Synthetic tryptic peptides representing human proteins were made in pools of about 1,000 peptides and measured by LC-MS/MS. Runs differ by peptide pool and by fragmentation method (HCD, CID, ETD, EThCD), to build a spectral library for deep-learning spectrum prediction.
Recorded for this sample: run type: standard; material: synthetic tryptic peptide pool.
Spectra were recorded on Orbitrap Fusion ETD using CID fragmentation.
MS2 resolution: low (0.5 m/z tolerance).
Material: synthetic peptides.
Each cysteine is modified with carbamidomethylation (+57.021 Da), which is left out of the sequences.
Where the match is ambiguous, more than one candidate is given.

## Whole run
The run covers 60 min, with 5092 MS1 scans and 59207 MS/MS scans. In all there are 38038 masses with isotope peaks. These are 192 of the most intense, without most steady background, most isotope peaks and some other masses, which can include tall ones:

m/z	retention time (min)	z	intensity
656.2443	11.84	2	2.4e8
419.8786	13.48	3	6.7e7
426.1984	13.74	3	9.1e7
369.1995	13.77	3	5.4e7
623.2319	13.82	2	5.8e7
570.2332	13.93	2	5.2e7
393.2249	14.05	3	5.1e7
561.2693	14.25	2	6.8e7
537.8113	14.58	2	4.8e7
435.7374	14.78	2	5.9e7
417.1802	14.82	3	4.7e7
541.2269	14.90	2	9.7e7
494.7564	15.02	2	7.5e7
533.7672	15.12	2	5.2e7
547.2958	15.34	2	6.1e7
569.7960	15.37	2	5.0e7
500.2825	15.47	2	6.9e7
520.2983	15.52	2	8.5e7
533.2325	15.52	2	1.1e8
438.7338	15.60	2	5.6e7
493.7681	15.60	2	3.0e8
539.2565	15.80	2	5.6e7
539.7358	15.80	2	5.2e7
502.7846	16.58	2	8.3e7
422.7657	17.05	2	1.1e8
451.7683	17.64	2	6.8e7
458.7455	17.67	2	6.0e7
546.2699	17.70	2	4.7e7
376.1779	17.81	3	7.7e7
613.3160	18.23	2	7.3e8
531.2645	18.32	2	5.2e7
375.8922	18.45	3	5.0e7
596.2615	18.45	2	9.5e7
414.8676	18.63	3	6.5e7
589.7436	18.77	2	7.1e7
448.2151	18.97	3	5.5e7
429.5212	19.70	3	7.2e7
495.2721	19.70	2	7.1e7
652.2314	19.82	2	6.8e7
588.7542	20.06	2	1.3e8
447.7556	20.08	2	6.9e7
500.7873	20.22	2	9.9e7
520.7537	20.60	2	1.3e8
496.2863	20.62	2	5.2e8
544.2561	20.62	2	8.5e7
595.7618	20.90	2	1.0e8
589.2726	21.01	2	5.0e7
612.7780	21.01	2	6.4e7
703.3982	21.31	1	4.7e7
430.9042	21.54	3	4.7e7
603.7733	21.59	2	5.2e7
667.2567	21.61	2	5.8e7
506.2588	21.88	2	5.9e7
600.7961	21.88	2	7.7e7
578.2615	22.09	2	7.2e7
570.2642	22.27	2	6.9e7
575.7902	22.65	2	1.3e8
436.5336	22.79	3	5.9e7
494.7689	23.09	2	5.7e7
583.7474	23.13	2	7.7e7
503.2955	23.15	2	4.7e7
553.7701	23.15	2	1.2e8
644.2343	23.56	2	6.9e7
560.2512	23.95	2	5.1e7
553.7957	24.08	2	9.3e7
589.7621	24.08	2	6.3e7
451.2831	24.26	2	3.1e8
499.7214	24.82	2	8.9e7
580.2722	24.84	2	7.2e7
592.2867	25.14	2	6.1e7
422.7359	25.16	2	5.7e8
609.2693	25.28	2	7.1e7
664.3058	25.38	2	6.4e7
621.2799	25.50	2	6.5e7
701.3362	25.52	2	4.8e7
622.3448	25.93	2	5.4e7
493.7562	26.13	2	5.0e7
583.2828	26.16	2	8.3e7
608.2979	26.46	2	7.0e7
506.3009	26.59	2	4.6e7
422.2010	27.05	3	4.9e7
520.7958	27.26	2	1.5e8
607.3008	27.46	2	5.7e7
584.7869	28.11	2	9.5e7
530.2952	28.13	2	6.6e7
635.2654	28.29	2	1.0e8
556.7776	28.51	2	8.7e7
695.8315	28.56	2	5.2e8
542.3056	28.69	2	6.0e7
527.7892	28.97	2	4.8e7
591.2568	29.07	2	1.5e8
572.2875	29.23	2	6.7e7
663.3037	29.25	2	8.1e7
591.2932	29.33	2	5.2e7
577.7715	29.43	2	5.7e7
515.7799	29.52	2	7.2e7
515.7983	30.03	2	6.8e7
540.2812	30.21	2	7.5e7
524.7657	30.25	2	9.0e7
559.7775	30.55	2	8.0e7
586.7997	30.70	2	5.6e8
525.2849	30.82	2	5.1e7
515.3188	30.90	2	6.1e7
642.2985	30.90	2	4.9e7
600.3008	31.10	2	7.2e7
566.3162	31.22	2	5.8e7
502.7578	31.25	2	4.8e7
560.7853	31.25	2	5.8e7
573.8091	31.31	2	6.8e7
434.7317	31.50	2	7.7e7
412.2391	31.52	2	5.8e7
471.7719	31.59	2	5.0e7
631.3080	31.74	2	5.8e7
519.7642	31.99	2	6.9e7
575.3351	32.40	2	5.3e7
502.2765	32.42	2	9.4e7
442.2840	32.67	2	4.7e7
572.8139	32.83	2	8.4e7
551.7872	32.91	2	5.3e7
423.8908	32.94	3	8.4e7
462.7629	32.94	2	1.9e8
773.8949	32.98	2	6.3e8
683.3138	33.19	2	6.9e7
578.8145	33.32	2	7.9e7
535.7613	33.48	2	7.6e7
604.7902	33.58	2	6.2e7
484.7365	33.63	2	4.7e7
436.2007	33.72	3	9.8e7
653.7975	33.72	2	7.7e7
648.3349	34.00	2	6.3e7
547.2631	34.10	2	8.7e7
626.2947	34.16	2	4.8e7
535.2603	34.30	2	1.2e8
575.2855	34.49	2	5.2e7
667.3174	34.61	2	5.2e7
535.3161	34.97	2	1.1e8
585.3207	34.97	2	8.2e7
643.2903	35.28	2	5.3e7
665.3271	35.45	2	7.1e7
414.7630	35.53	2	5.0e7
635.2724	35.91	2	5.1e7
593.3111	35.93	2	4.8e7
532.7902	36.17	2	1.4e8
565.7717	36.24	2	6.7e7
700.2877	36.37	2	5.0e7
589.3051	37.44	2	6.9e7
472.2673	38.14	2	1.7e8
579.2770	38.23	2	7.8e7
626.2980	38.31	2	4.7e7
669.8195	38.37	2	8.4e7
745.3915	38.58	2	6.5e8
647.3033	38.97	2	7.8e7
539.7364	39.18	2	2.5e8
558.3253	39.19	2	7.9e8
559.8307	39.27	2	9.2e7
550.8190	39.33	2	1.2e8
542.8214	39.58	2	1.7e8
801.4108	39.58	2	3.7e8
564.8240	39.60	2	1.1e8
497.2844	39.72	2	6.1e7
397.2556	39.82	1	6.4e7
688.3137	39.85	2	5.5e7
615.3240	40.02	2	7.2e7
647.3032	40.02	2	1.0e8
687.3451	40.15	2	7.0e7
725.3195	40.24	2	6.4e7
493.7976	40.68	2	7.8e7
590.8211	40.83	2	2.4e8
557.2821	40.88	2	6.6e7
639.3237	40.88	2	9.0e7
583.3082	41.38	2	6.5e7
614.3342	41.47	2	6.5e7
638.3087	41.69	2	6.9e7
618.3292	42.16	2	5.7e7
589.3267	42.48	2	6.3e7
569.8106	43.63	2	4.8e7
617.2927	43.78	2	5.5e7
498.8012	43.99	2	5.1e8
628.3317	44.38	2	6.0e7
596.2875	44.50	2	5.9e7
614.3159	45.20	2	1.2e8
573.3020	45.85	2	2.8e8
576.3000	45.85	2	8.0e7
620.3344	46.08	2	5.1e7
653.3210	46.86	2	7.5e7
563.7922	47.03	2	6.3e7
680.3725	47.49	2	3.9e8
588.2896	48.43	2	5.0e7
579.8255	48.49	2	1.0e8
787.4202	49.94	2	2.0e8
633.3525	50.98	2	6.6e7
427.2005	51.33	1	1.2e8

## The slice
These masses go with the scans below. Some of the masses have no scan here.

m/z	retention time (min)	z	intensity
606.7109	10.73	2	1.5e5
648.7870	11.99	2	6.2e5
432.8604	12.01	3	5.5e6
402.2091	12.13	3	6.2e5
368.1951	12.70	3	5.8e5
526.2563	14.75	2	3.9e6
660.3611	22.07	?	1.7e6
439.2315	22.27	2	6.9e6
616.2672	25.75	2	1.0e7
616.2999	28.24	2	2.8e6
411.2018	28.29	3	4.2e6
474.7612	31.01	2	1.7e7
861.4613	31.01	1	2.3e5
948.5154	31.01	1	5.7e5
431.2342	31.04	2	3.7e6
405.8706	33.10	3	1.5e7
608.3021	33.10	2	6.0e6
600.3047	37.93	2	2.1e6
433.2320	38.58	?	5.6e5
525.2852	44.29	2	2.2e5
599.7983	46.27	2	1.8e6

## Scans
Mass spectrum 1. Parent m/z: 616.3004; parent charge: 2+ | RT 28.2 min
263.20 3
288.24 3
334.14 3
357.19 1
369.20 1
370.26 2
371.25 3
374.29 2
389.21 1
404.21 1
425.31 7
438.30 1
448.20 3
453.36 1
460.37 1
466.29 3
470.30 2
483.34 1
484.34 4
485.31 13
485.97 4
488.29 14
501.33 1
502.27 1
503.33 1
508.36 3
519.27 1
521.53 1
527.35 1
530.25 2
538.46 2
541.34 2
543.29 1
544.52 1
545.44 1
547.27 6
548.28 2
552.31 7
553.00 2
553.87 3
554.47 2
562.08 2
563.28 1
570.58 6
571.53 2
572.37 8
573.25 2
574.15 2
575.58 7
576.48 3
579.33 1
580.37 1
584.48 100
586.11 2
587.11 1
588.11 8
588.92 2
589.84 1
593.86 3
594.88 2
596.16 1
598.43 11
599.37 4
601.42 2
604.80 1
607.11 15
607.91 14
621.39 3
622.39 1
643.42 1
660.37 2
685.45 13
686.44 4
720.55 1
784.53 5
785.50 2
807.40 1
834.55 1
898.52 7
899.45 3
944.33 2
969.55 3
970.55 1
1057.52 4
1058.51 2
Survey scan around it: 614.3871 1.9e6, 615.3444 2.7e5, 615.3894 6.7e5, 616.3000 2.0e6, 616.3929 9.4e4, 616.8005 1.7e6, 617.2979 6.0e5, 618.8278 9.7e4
Call: M[Oxidation]DANVLM[Oxidation]HLR, probability 0.99
Annotation:
288.24	y2 +LR
425.31	y3 +H
572.37	y4 +M[Oxidation]
685.45	y5 +L
784.53	y6 +V
898.52	y7 +N
969.55	y8 +A
485.31	y8^2+
263.20	b2 +M[Oxidation]D
334.14	b3 +A
448.20	b4 +N
547.27	b5 +V
660.37	b6 +L
1057.52	b9 +M[Oxidation]HL
607.11	precursor-18^2+
548.28	b5 M+1
573.25	y4 M+1
686.44	y5 M+1
785.50	y6 M+1
899.45	y7 M+1
970.55	y8 M+1
1058.51	b9 M+1

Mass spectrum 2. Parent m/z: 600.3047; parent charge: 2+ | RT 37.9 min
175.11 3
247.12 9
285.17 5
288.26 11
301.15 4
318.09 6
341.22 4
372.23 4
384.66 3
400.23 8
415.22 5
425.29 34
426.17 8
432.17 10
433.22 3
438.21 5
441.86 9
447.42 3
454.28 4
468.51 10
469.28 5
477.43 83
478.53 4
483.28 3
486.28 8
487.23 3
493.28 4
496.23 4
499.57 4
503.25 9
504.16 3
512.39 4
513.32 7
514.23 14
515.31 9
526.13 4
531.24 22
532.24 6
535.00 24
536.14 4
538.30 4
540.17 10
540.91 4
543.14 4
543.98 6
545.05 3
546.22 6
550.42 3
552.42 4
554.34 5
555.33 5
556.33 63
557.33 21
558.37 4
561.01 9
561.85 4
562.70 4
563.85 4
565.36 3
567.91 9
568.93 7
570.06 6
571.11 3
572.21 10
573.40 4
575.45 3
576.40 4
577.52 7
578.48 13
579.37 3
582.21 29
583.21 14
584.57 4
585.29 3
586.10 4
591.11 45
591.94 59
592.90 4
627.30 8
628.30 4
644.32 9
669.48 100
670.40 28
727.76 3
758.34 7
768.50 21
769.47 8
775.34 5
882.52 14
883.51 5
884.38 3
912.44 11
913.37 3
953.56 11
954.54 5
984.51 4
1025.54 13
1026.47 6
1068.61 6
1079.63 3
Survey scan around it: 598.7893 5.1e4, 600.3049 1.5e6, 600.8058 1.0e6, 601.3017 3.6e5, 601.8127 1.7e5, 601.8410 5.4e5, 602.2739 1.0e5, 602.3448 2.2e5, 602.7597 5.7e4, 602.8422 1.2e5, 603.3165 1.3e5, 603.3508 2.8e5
Compared with scan 1, this peptide measures about 31.99 Da lighter. Recurring here: scan 1's y2 and y3. Shifted by that mass: scan 1's b9 to 1025.54.
Call: MDANVLMHLR, probability 0.99
Annotation:
175.11	y1 +R
288.26	y2 +L
425.29	y3 +H
556.33	y4 +M
669.48	y5 +L
768.50	y6 +V
882.52	y7 +N
441.86	y7^2+
953.56	y8 +A
477.43	y8^2+
1068.61	y9 +D
535.00	y9^2+
247.12	b2 +MD
318.09	b3 +A
432.17	b4 +N
531.24	b5 +V
644.32	b6 +L
775.34	b7 +M
912.44	b8 +H
1025.54	b9 +L
538.30	y4-18
415.22	b4-17
514.23	b5-17
627.30	b6-17
758.34	b7-17
503.25	a5
591.11	precursor-18^2+
426.17	y3 M+1
433.22	b4 M+1
532.24	b5 M+1
557.33	y4 M+1
628.30	b6-17 M+1
670.40	y5 M+1
769.47	y6 M+1
883.51	y7 M+1
913.37	b8 M+1
954.54	y8 M+1
1026.47	b9 M+1

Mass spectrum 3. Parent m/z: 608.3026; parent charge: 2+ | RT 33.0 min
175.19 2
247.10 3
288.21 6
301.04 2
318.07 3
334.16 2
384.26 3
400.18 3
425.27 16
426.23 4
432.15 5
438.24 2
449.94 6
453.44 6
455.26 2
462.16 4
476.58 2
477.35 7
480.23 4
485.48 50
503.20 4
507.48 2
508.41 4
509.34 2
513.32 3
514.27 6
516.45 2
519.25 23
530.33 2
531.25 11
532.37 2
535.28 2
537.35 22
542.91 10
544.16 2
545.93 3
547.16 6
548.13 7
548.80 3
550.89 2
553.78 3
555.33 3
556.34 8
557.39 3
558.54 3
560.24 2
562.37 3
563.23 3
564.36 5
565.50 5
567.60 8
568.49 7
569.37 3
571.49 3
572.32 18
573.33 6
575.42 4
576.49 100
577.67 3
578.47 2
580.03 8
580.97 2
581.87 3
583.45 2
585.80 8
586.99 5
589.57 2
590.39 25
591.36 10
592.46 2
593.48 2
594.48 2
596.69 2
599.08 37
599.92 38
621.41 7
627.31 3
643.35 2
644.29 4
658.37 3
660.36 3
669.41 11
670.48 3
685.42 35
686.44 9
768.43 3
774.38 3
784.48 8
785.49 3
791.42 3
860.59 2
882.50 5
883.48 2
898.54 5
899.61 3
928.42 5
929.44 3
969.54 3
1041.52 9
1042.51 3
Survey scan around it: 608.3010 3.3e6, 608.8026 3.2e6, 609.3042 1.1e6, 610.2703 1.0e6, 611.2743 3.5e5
Relative to scan 1, the neutral mass is about 16.00 Da lighter. The peaks in common include that scan's y2, y3, y4, y5, y6, y7, y8 and y8^2+. Shifted by that mass: that scan's b2 to 247.10, b3 to 318.07, b4 to 432.15, b5 to 531.25, b6 to 644.29.
Call: MDANVLM[Oxidation]HLR, probability 0.99
Annotation:
175.19	y1 +R
288.21	y2 +L
425.27	y3 +H
572.32	y4 +M[Oxidation]
685.42	y5 +L
784.48	y6 +V
898.54	y7 +N
969.54	y8 +A
485.48	y8^2+
542.91	y9^2+ +D
247.10	b2 +MD
318.07	b3 +A
432.15	b4 +N
531.25	b5 +V
644.29	b6 +L
791.42	b7 +M[Oxidation]
928.42	b8 +H
1041.52	b9 +L
555.33	y4-17
513.32	b5-18
514.27	b5-17
627.31	b6-17
774.38	b7-17
599.08	precursor-18^2+
426.23	y3 M+1
532.37	b5 M+1
573.33	y4 M+1
686.44	y5 M+1
785.49	y6 M+1
899.61	y7 M+1
929.44	b8 M+1
1042.51	b9 M+1

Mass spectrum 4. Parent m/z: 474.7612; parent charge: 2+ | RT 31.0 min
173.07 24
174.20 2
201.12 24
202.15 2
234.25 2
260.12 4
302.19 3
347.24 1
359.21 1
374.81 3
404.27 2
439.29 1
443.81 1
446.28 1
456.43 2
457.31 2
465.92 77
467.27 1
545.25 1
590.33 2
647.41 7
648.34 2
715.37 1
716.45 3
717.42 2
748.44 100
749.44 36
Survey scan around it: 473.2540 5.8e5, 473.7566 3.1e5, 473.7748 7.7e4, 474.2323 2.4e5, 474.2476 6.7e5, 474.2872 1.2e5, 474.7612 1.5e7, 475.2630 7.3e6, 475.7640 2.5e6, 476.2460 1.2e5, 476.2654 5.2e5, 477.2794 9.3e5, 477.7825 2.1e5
Call: TVTGWGLSK, probability 0.99
Annotation:
347.24	y3 +LSK
404.27	y4 +G
590.33	y5 +W
647.41	y6 +G
748.44	y7 +T
374.81	y7^2+
201.12	b2 +TV
302.19	b3 +T
359.21	b4 +G
545.25	b5 +W
715.37	b7 +GL
173.07	a2
465.92	precursor-18^2+
648.34	y6 M+1
749.44	y7 M+1

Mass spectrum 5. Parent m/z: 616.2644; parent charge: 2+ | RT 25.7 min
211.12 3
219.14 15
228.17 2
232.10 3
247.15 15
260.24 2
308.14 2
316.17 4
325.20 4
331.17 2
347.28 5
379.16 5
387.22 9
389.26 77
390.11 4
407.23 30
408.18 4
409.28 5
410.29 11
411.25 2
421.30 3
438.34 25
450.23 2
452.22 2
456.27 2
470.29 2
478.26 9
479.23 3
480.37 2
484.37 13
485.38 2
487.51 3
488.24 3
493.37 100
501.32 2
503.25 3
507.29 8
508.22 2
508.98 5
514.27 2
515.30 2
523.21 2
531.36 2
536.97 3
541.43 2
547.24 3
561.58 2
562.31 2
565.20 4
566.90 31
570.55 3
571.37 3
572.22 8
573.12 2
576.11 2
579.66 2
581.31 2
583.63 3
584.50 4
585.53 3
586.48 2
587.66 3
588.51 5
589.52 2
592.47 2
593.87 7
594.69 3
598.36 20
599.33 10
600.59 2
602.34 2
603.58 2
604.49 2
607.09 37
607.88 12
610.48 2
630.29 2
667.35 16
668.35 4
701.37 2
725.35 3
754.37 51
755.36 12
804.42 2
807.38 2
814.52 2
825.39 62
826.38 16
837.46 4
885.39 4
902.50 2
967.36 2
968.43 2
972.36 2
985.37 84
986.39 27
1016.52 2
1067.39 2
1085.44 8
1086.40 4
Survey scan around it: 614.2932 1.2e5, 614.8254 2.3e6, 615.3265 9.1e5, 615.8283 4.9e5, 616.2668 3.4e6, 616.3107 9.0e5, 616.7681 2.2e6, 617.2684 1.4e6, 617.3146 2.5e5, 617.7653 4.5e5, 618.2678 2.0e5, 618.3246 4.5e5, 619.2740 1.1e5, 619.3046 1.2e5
Call: VFCASCCSLK, probability 0.99
Annotation:
260.24	y2 +LK
347.28	y3 +S
507.29	y4 +C
667.35	y5 +C
754.37	y6 +S
825.39	y7 +A
985.37	y8 +C
493.37	y8^2+
566.90	y9^2+ +F
247.15	b2 +VF
407.23	b3 +C
478.26	b4 +A
565.20	b5 +S
725.35	b6 +C
885.39	b7 +C
972.36	b8 +S
1085.44	b9 +L
967.36	y8-18
484.37	y8-18^2+
389.26	b3-18
547.24	b5-18
1067.39	b9-18
219.14	a2
379.16	a3
607.09	precursor-18^2+
390.11	b3-18 M+1
408.18	b3 M+1
479.23	b4 M+1
508.22	y4 M+1
668.35	y5 M+1
755.36	y6 M+1
826.38	y7 M+1
986.39	y8 M+1
1086.40	b9 M+1

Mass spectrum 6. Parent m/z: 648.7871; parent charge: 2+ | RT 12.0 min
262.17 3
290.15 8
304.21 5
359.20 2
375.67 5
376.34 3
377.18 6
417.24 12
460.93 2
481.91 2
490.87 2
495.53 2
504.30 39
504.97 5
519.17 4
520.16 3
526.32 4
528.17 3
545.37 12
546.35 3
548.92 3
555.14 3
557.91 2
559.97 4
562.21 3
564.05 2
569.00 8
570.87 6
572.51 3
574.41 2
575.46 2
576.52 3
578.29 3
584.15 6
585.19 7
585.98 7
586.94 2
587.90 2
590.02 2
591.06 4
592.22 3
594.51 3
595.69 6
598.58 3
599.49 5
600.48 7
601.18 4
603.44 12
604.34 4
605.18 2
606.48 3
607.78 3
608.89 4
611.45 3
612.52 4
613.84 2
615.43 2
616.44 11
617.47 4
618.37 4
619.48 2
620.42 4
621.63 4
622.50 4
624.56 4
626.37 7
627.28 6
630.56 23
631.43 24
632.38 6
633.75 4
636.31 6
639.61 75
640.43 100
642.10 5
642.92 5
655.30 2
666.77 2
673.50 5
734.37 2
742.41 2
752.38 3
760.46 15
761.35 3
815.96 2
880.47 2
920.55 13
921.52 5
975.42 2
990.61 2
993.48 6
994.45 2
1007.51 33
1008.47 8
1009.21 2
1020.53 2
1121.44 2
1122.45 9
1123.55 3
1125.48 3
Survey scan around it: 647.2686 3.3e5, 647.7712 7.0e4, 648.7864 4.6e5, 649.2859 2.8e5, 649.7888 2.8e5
Call: CESCSQKLER, probability 0.99
Annotation:
304.21	y2 +ER
417.24	y3 +L
545.37	y4 +K
673.50	y5 +Q
760.46	y6 +S
920.55	y7 +C
1007.51	y8 +S
504.30	y8^2+
290.15	b2 +CE
377.18	b3 +S
993.48	b8
1122.45	b9 +E
742.41	y6-18
359.20	b3-18
519.17	b4-18
975.42	b8-18
262.17	a2
639.61	precursor-18^2+
546.35	y4 M+1
761.35	y6 M+1
921.52	y7 M+1
994.45	b8 M+1
1008.47	y8 M+1
1123.55	b9 M+1

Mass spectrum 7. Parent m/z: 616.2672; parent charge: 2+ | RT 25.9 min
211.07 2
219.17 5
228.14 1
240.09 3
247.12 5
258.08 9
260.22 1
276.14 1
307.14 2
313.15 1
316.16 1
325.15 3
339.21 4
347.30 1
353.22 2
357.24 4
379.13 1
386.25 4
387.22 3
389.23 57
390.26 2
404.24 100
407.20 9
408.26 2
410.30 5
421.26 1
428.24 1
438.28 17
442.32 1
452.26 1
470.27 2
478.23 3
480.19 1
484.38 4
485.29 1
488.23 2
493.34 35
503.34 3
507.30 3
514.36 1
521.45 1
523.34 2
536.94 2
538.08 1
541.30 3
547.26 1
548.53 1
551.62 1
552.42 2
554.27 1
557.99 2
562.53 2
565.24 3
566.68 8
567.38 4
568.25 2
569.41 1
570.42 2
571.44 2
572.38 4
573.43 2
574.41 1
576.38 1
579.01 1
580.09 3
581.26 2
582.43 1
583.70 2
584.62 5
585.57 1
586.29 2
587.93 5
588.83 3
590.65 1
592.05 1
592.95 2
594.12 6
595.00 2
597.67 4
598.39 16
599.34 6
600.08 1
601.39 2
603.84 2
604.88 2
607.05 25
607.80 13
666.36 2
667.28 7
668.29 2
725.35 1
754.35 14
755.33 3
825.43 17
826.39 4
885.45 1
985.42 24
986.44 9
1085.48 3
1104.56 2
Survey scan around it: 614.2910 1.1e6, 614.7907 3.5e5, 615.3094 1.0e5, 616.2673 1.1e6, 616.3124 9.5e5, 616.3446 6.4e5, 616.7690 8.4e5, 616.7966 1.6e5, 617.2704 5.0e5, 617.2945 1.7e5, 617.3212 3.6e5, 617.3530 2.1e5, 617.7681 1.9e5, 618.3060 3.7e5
Same precursor as scan 5 and at about the same time. The peaks in common include that scan's b5, b9, y4, y5, y6, y7, y8 and y8^2+.
Call: VFCASCCSLK, probability 0.99
Annotation:
507.30	y4
667.28	y5 +C
754.35	y6 +S
825.43	y7 +A
985.42	y8 +C
493.34	y8^2+
247.12	b2 +VF
407.20	b3 +C
478.23	b4 +A
565.24	b5 +S
1085.48	b9
404.24	y7-18^2+
389.23	b3-18
219.17	a2
607.05	precursor-18^2+
390.26	b3-18 M+1
408.26	b3 M+1
668.29	y5 M+1
755.33	y6 M+1
826.39	y7 M+1
986.44	y8 M+1

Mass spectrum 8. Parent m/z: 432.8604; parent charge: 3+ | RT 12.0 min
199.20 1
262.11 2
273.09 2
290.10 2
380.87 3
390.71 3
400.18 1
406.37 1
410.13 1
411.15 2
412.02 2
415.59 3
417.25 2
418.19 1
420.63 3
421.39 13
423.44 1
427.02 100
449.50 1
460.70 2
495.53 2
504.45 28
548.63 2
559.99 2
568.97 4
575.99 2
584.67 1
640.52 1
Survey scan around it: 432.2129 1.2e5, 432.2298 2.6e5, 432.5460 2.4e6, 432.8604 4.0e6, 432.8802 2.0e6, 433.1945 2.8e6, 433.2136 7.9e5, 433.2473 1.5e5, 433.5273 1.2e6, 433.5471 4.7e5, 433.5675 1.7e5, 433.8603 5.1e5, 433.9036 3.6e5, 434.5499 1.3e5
Call: CESCSQKLER, probability 0.99
Annotation:
417.25	y3 +LER
380.87	y6^2+ +SQK
504.45	y8^2+ +SC
568.97	y9^2+ +E
559.99	y9-18^2+
427.02	precursor-18^3+

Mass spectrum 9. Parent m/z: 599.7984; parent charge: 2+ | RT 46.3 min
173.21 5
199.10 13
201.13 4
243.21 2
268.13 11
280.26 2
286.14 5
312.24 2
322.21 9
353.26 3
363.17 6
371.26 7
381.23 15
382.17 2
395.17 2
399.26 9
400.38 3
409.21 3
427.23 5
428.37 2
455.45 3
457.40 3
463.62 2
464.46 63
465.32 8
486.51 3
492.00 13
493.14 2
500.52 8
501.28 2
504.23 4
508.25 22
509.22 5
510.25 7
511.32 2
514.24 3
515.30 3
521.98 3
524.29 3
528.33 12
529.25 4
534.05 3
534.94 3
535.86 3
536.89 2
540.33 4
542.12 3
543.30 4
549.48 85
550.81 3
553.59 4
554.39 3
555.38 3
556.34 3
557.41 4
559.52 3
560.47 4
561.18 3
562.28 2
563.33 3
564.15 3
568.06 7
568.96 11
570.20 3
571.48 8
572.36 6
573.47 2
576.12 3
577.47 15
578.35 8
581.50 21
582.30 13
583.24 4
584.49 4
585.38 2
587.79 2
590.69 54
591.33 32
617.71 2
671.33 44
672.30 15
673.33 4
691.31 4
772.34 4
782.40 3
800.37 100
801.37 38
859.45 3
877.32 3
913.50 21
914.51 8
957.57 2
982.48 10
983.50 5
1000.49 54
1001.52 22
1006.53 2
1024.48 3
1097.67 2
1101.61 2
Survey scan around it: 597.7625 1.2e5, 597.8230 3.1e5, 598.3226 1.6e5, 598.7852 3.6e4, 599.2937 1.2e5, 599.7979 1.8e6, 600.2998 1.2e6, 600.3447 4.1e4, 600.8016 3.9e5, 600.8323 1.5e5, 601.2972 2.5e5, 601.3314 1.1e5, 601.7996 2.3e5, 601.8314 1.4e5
Call: PTSIEYWFR, probability 0.99
Annotation:
322.21	y2 +FR
508.25	y3 +W
671.33	y4 +Y
800.37	y5 +E
913.50	y6 +I
1000.49	y7 +S
1101.61	y8 +T
199.10	b2 +PT
286.14	b3 +S
399.26	b4 +I
528.33	b5 +E
691.31	b6 +Y
877.32	b7 +W
1024.48	b8 +F
782.40	y5-18
982.48	y7-18
268.13	b3-18
381.23	b4-18
510.25	b5-18
859.45	b7-18
1006.53	b8-18
371.26	a4
590.69	precursor-18^2+
400.38	b4 M+1
509.22	y3 M+1
511.32	b5-18 M+1
529.25	b5 M+1
672.30	y4 M+1
801.37	y5 M+1
914.51	y6 M+1
1001.52	y7 M+1

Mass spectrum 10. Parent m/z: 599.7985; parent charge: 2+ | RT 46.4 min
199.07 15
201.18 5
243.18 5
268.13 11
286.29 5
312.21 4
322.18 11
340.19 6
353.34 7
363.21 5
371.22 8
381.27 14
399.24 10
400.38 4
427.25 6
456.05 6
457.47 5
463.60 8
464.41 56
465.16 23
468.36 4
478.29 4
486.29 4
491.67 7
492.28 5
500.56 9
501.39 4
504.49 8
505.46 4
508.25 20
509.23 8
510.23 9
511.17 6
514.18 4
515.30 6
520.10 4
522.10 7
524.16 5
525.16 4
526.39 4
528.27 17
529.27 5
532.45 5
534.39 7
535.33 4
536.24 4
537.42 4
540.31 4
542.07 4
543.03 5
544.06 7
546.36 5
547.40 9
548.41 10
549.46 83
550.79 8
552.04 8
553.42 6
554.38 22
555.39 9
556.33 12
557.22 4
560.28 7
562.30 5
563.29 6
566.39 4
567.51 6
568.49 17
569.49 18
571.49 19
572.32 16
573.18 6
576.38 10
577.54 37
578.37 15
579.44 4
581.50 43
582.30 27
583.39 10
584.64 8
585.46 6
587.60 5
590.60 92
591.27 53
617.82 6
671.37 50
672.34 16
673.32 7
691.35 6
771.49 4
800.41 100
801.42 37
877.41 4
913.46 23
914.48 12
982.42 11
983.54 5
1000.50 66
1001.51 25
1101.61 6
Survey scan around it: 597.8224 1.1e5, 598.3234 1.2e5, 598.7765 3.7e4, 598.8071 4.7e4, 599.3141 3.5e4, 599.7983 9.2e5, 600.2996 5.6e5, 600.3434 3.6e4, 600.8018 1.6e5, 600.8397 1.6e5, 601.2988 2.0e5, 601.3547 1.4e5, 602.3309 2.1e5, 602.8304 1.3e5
The same precursor as scan 9 and at about the same time. Shared peaks include that scan's b7, y2, y3, y4, y5, y6, y7 and y8.
Call: PTSIEYWFR, probability 0.99
Annotation:
322.18	y2 +FR
508.25	y3 +W
671.37	y4 +Y
800.41	y5 +E
913.46	y6 +I
1000.50	y7 +S
1101.61	y8 +T
199.07	b2 +PT
286.29	b3 +S
399.24	b4 +I
528.27	b5 +E
691.35	b6 +Y
877.41	b7 +W
982.42	y7-18
268.13	b3-18
381.27	b4-18
510.23	b5-18
371.22	a4
590.60	precursor-18^2+
509.23	y3 M+1
529.27	b5 M+1
672.34	y4 M+1
801.42	y5 M+1
914.48	y6 M+1
1001.51	y7 M+1

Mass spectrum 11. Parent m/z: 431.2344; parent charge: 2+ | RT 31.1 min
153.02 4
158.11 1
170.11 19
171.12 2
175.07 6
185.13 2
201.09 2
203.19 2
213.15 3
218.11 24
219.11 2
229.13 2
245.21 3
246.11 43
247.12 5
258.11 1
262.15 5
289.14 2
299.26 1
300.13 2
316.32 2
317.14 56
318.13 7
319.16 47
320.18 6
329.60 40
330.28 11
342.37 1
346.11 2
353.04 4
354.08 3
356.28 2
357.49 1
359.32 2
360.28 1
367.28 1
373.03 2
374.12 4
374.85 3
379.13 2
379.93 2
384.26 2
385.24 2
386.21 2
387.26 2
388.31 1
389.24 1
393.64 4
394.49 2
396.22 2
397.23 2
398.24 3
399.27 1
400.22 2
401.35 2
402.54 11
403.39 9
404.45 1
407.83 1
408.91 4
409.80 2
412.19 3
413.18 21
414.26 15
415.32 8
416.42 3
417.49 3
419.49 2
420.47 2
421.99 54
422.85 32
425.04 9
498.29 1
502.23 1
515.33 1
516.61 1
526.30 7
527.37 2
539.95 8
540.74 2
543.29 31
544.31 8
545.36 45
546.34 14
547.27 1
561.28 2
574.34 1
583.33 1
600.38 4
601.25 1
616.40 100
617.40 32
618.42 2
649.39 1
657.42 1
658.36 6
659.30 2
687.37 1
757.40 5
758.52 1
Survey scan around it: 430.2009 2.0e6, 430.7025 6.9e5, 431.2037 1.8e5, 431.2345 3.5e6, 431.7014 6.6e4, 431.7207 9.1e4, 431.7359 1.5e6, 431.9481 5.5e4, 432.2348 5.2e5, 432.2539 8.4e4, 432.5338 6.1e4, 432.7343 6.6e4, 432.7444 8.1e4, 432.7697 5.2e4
Call: NMALLGSR, probability 0.98
Annotation:
175.07	y1 +R
262.15	y2 +S
319.16	y3 +G
545.36	y5 +LL
616.40	y6 +A
246.11	b2 +NM
317.14	b3 +A
543.29	b5 +LL
600.38	b6 +G
245.21	y2-17
229.13	b2-17
412.19	b4-18
413.18	b4-17
526.30	b5-17
218.11	a2
289.14	a3
421.99	precursor-18^2+
544.31	b5 M+1
546.34	y5 M+1
601.25	b6 M+1
617.40	y6 M+1

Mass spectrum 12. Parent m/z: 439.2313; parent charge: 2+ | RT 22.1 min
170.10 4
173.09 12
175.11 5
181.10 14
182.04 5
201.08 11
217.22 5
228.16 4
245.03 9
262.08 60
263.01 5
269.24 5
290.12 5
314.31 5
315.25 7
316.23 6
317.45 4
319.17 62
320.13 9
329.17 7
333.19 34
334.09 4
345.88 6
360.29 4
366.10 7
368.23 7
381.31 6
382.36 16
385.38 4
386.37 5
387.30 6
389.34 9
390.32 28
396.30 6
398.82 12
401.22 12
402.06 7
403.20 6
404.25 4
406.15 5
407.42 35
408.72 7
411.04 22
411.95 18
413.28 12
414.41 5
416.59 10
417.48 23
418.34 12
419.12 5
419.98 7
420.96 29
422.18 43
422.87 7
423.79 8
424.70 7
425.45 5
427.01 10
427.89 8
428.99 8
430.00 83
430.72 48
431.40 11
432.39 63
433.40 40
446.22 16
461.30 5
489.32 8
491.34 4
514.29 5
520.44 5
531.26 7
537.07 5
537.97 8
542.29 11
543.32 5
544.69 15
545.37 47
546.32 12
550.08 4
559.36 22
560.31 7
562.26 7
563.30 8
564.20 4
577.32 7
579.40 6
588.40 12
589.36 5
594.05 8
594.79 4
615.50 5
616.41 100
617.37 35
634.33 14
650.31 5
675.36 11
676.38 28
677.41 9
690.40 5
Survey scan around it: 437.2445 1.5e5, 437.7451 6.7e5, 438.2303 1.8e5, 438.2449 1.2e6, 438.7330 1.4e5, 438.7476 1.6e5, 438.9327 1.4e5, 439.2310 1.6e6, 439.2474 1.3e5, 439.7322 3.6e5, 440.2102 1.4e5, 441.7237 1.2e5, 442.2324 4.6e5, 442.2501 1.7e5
Relative to scan 11, the neutral mass is about 15.99 Da heavier. The peaks in common include scan 11's y1, y3, y5 and y6. Moved by the same mass: that scan's b3 to 333.19, b5 to 559.36.
Call: NM[Oxidation]ALLGSR, probability 0.99
Annotation:
175.11	y1 +R
319.17	y3 +GS
432.39	y4 +L
545.37	y5 +L
616.41	y6 +A
382.36	y7^2+ +M[Oxidation]
333.19	b3 +NM[Oxidation]A
446.22	b4 +L
559.36	b5 +L
245.03	b2-17
542.29	b5-17
262.08	b2 or y2
430.00	precursor-18^2+
543.32	b5-17 M+1
546.32	y5 M+1
560.31	b5 M+1
617.37	y6 M+1

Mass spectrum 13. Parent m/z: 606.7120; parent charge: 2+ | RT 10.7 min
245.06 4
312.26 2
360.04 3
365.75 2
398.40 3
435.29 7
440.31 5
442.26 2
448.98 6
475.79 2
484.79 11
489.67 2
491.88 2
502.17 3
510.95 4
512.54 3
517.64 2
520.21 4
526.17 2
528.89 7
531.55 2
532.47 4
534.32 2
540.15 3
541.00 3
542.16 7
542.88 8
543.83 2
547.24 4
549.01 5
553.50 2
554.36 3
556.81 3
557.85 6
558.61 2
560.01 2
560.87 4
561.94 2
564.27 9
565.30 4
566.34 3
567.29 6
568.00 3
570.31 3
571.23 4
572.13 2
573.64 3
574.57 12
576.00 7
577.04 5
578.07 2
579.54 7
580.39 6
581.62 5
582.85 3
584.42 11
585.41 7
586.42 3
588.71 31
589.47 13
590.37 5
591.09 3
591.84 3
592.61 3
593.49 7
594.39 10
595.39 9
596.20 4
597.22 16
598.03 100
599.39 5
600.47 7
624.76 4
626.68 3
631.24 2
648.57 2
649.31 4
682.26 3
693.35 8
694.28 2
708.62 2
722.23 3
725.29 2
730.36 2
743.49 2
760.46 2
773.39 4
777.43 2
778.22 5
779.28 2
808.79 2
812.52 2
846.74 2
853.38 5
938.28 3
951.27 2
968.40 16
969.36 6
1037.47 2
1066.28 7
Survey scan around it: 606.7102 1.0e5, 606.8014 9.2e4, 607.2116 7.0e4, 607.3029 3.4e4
Call: DEDCEECQK, probability 0.99
Annotation:
435.29	y3 +CQK
564.27	y4 +E
693.35	y5 +E
853.38	y6 +C
968.40	y7 +D
484.79	y7^2+
245.06	b2 +DE
520.21	b4 +DC
649.31	b5 +E
778.22	b6 +E
938.28	b7 +C
1066.28	b8 +Q
547.24	y4-17
502.17	b4-18
631.24	b5-18
598.03	precursor-18^2+
565.30	y4 M+1
694.28	y5 M+1
779.28	b6 M+1
969.36	y7 M+1

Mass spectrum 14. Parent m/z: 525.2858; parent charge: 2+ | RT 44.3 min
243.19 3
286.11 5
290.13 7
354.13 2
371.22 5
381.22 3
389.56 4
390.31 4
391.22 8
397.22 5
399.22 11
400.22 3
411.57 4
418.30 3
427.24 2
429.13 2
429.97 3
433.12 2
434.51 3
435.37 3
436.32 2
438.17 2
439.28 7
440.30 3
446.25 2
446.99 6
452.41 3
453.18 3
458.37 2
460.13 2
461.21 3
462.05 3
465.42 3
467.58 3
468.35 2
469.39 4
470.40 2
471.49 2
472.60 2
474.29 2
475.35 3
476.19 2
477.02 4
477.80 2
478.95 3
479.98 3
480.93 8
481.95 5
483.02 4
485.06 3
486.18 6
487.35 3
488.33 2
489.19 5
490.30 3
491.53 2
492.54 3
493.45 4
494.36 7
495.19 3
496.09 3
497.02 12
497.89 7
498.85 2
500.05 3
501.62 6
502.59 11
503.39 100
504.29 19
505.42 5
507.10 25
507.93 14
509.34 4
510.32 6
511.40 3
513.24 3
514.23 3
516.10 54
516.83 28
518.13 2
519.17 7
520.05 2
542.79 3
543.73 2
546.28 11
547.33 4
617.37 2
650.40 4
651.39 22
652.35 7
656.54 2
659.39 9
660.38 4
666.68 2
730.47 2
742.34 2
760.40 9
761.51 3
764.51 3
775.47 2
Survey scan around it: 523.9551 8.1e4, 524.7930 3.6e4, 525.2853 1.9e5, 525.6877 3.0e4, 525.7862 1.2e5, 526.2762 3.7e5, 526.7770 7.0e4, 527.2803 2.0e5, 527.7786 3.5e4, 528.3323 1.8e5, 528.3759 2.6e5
Call: GDLLFLTN[Deamidated]R, probability 0.99
Annotation:
290.13	y2 +N[Deamidated]R
391.22	y3 +T
504.29	y4 +L
651.39	y5 +F
764.51	y6 +L
497.02	y8^2+ +DL
286.11	b3 +GDL
399.22	b4 +L
546.28	b5 +F
659.39	b6 +L
760.40	b7 +T
381.22	b4-18
516.10	precursor-18^2+
400.22	b4 M+1
505.42	y4 M+1
547.33	b5 M+1
652.35	y5 M+1
660.38	b6 M+1
761.51	b7 M+1

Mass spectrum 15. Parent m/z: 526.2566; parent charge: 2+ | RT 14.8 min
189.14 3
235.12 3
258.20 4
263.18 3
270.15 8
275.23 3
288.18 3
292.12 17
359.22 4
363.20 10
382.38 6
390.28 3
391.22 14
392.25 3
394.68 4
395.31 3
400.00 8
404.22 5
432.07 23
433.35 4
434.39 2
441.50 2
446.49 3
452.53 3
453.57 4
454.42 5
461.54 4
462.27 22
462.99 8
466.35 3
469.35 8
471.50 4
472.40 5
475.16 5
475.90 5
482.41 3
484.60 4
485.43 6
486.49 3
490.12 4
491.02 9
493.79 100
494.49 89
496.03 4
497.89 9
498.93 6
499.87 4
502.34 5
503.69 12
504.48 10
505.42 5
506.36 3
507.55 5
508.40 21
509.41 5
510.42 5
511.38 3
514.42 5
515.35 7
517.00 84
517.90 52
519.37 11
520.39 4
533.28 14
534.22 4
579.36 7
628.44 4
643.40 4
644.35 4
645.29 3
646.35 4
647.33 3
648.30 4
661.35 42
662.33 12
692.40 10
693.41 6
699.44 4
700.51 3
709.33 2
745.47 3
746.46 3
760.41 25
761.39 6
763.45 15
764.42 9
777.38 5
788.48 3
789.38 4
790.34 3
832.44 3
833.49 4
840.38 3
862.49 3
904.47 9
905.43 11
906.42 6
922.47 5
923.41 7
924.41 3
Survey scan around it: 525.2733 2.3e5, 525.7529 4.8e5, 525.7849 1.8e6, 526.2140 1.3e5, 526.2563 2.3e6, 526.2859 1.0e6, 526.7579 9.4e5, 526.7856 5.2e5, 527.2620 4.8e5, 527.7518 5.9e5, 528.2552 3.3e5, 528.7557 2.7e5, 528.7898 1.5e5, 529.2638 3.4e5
Call: AGYVQEEQK, probability 0.99
Annotation:
275.23	y2 +QK
404.22	y3 +E
533.28	y4 +E
661.35	y5 +Q
760.41	y6 +V
923.41	y7 +Y
462.27	y7^2+
491.02	y8^2+ +G
292.12	b3 +AGY
391.22	b4 +V
519.37	b5 +Q
648.30	b6 +E
777.38	b7 +E
905.43	b8 +Q
644.35	y5-17
502.34	b5-17
363.20	a4
517.00	precursor-18^2+
392.25	b4 M+1
520.39	b5 M+1
534.22	y4 M+1
662.33	y5 M+1
761.39	y6 M+1
924.41	y7 M+1

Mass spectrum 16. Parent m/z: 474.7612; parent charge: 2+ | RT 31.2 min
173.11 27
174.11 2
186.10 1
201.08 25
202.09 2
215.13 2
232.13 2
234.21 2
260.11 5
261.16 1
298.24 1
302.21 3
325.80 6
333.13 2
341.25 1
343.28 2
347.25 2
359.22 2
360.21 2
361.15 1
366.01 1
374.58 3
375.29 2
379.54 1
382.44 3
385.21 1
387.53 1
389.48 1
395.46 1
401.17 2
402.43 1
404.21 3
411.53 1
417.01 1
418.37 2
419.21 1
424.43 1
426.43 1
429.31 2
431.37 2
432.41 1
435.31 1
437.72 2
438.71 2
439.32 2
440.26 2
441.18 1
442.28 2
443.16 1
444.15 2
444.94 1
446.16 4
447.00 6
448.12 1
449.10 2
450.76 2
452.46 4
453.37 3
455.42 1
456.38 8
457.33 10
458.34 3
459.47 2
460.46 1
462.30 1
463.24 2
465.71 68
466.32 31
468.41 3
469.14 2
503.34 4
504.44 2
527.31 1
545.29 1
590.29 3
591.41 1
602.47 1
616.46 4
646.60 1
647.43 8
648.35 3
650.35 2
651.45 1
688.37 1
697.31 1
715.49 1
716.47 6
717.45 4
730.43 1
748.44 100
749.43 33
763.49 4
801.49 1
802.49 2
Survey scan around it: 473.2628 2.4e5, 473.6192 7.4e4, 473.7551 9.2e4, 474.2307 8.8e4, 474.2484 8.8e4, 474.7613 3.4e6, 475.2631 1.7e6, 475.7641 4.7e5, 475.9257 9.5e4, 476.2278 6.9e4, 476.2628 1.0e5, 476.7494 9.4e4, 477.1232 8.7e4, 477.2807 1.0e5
Same precursor as scan 4 and at about the same time. Shared peaks include that scan's b2, b3, y3, y4, y5, y6 and y7.
Call: TVTGWGLSK, probability 0.99
Annotation:
347.25	y3 +LSK
404.21	y4 +G
590.29	y5 +W
647.43	y6 +G
748.44	y7 +T
201.08	b2 +TV
302.21	b3 +T
802.49	b8
173.11	a2
465.71	precursor-18^2+
591.41	y5 M+1
648.35	y6 M+1
749.43	y7 M+1

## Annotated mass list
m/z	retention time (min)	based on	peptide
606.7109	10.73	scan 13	DEDCEECQK
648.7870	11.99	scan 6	CESCSQKLER
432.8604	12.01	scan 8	CESCSQKLER
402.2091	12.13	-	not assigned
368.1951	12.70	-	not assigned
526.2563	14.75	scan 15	AGYVQEEQK
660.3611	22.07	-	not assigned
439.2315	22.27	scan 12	NM[Oxidation]ALLGSR
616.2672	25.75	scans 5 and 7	VFCASCCSLK
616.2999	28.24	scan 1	M[Oxidation]DANVLM[Oxidation]HLR
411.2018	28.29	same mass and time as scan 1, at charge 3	M[Oxidation]DANVLM[Oxidation]HLR
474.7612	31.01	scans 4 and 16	TVTGWGLSK
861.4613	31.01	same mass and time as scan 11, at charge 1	NMALLGSR
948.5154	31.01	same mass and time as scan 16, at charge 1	TVTGWGLSK
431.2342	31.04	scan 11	NMALLGSR
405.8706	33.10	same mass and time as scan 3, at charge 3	MDANVLM[Oxidation]HLR
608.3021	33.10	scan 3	MDANVLM[Oxidation]HLR
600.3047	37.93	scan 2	MDANVLMHLR
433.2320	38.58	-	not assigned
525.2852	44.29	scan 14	GDLLFLTN[Deamidated]R
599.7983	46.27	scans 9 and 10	PTSIEYWFR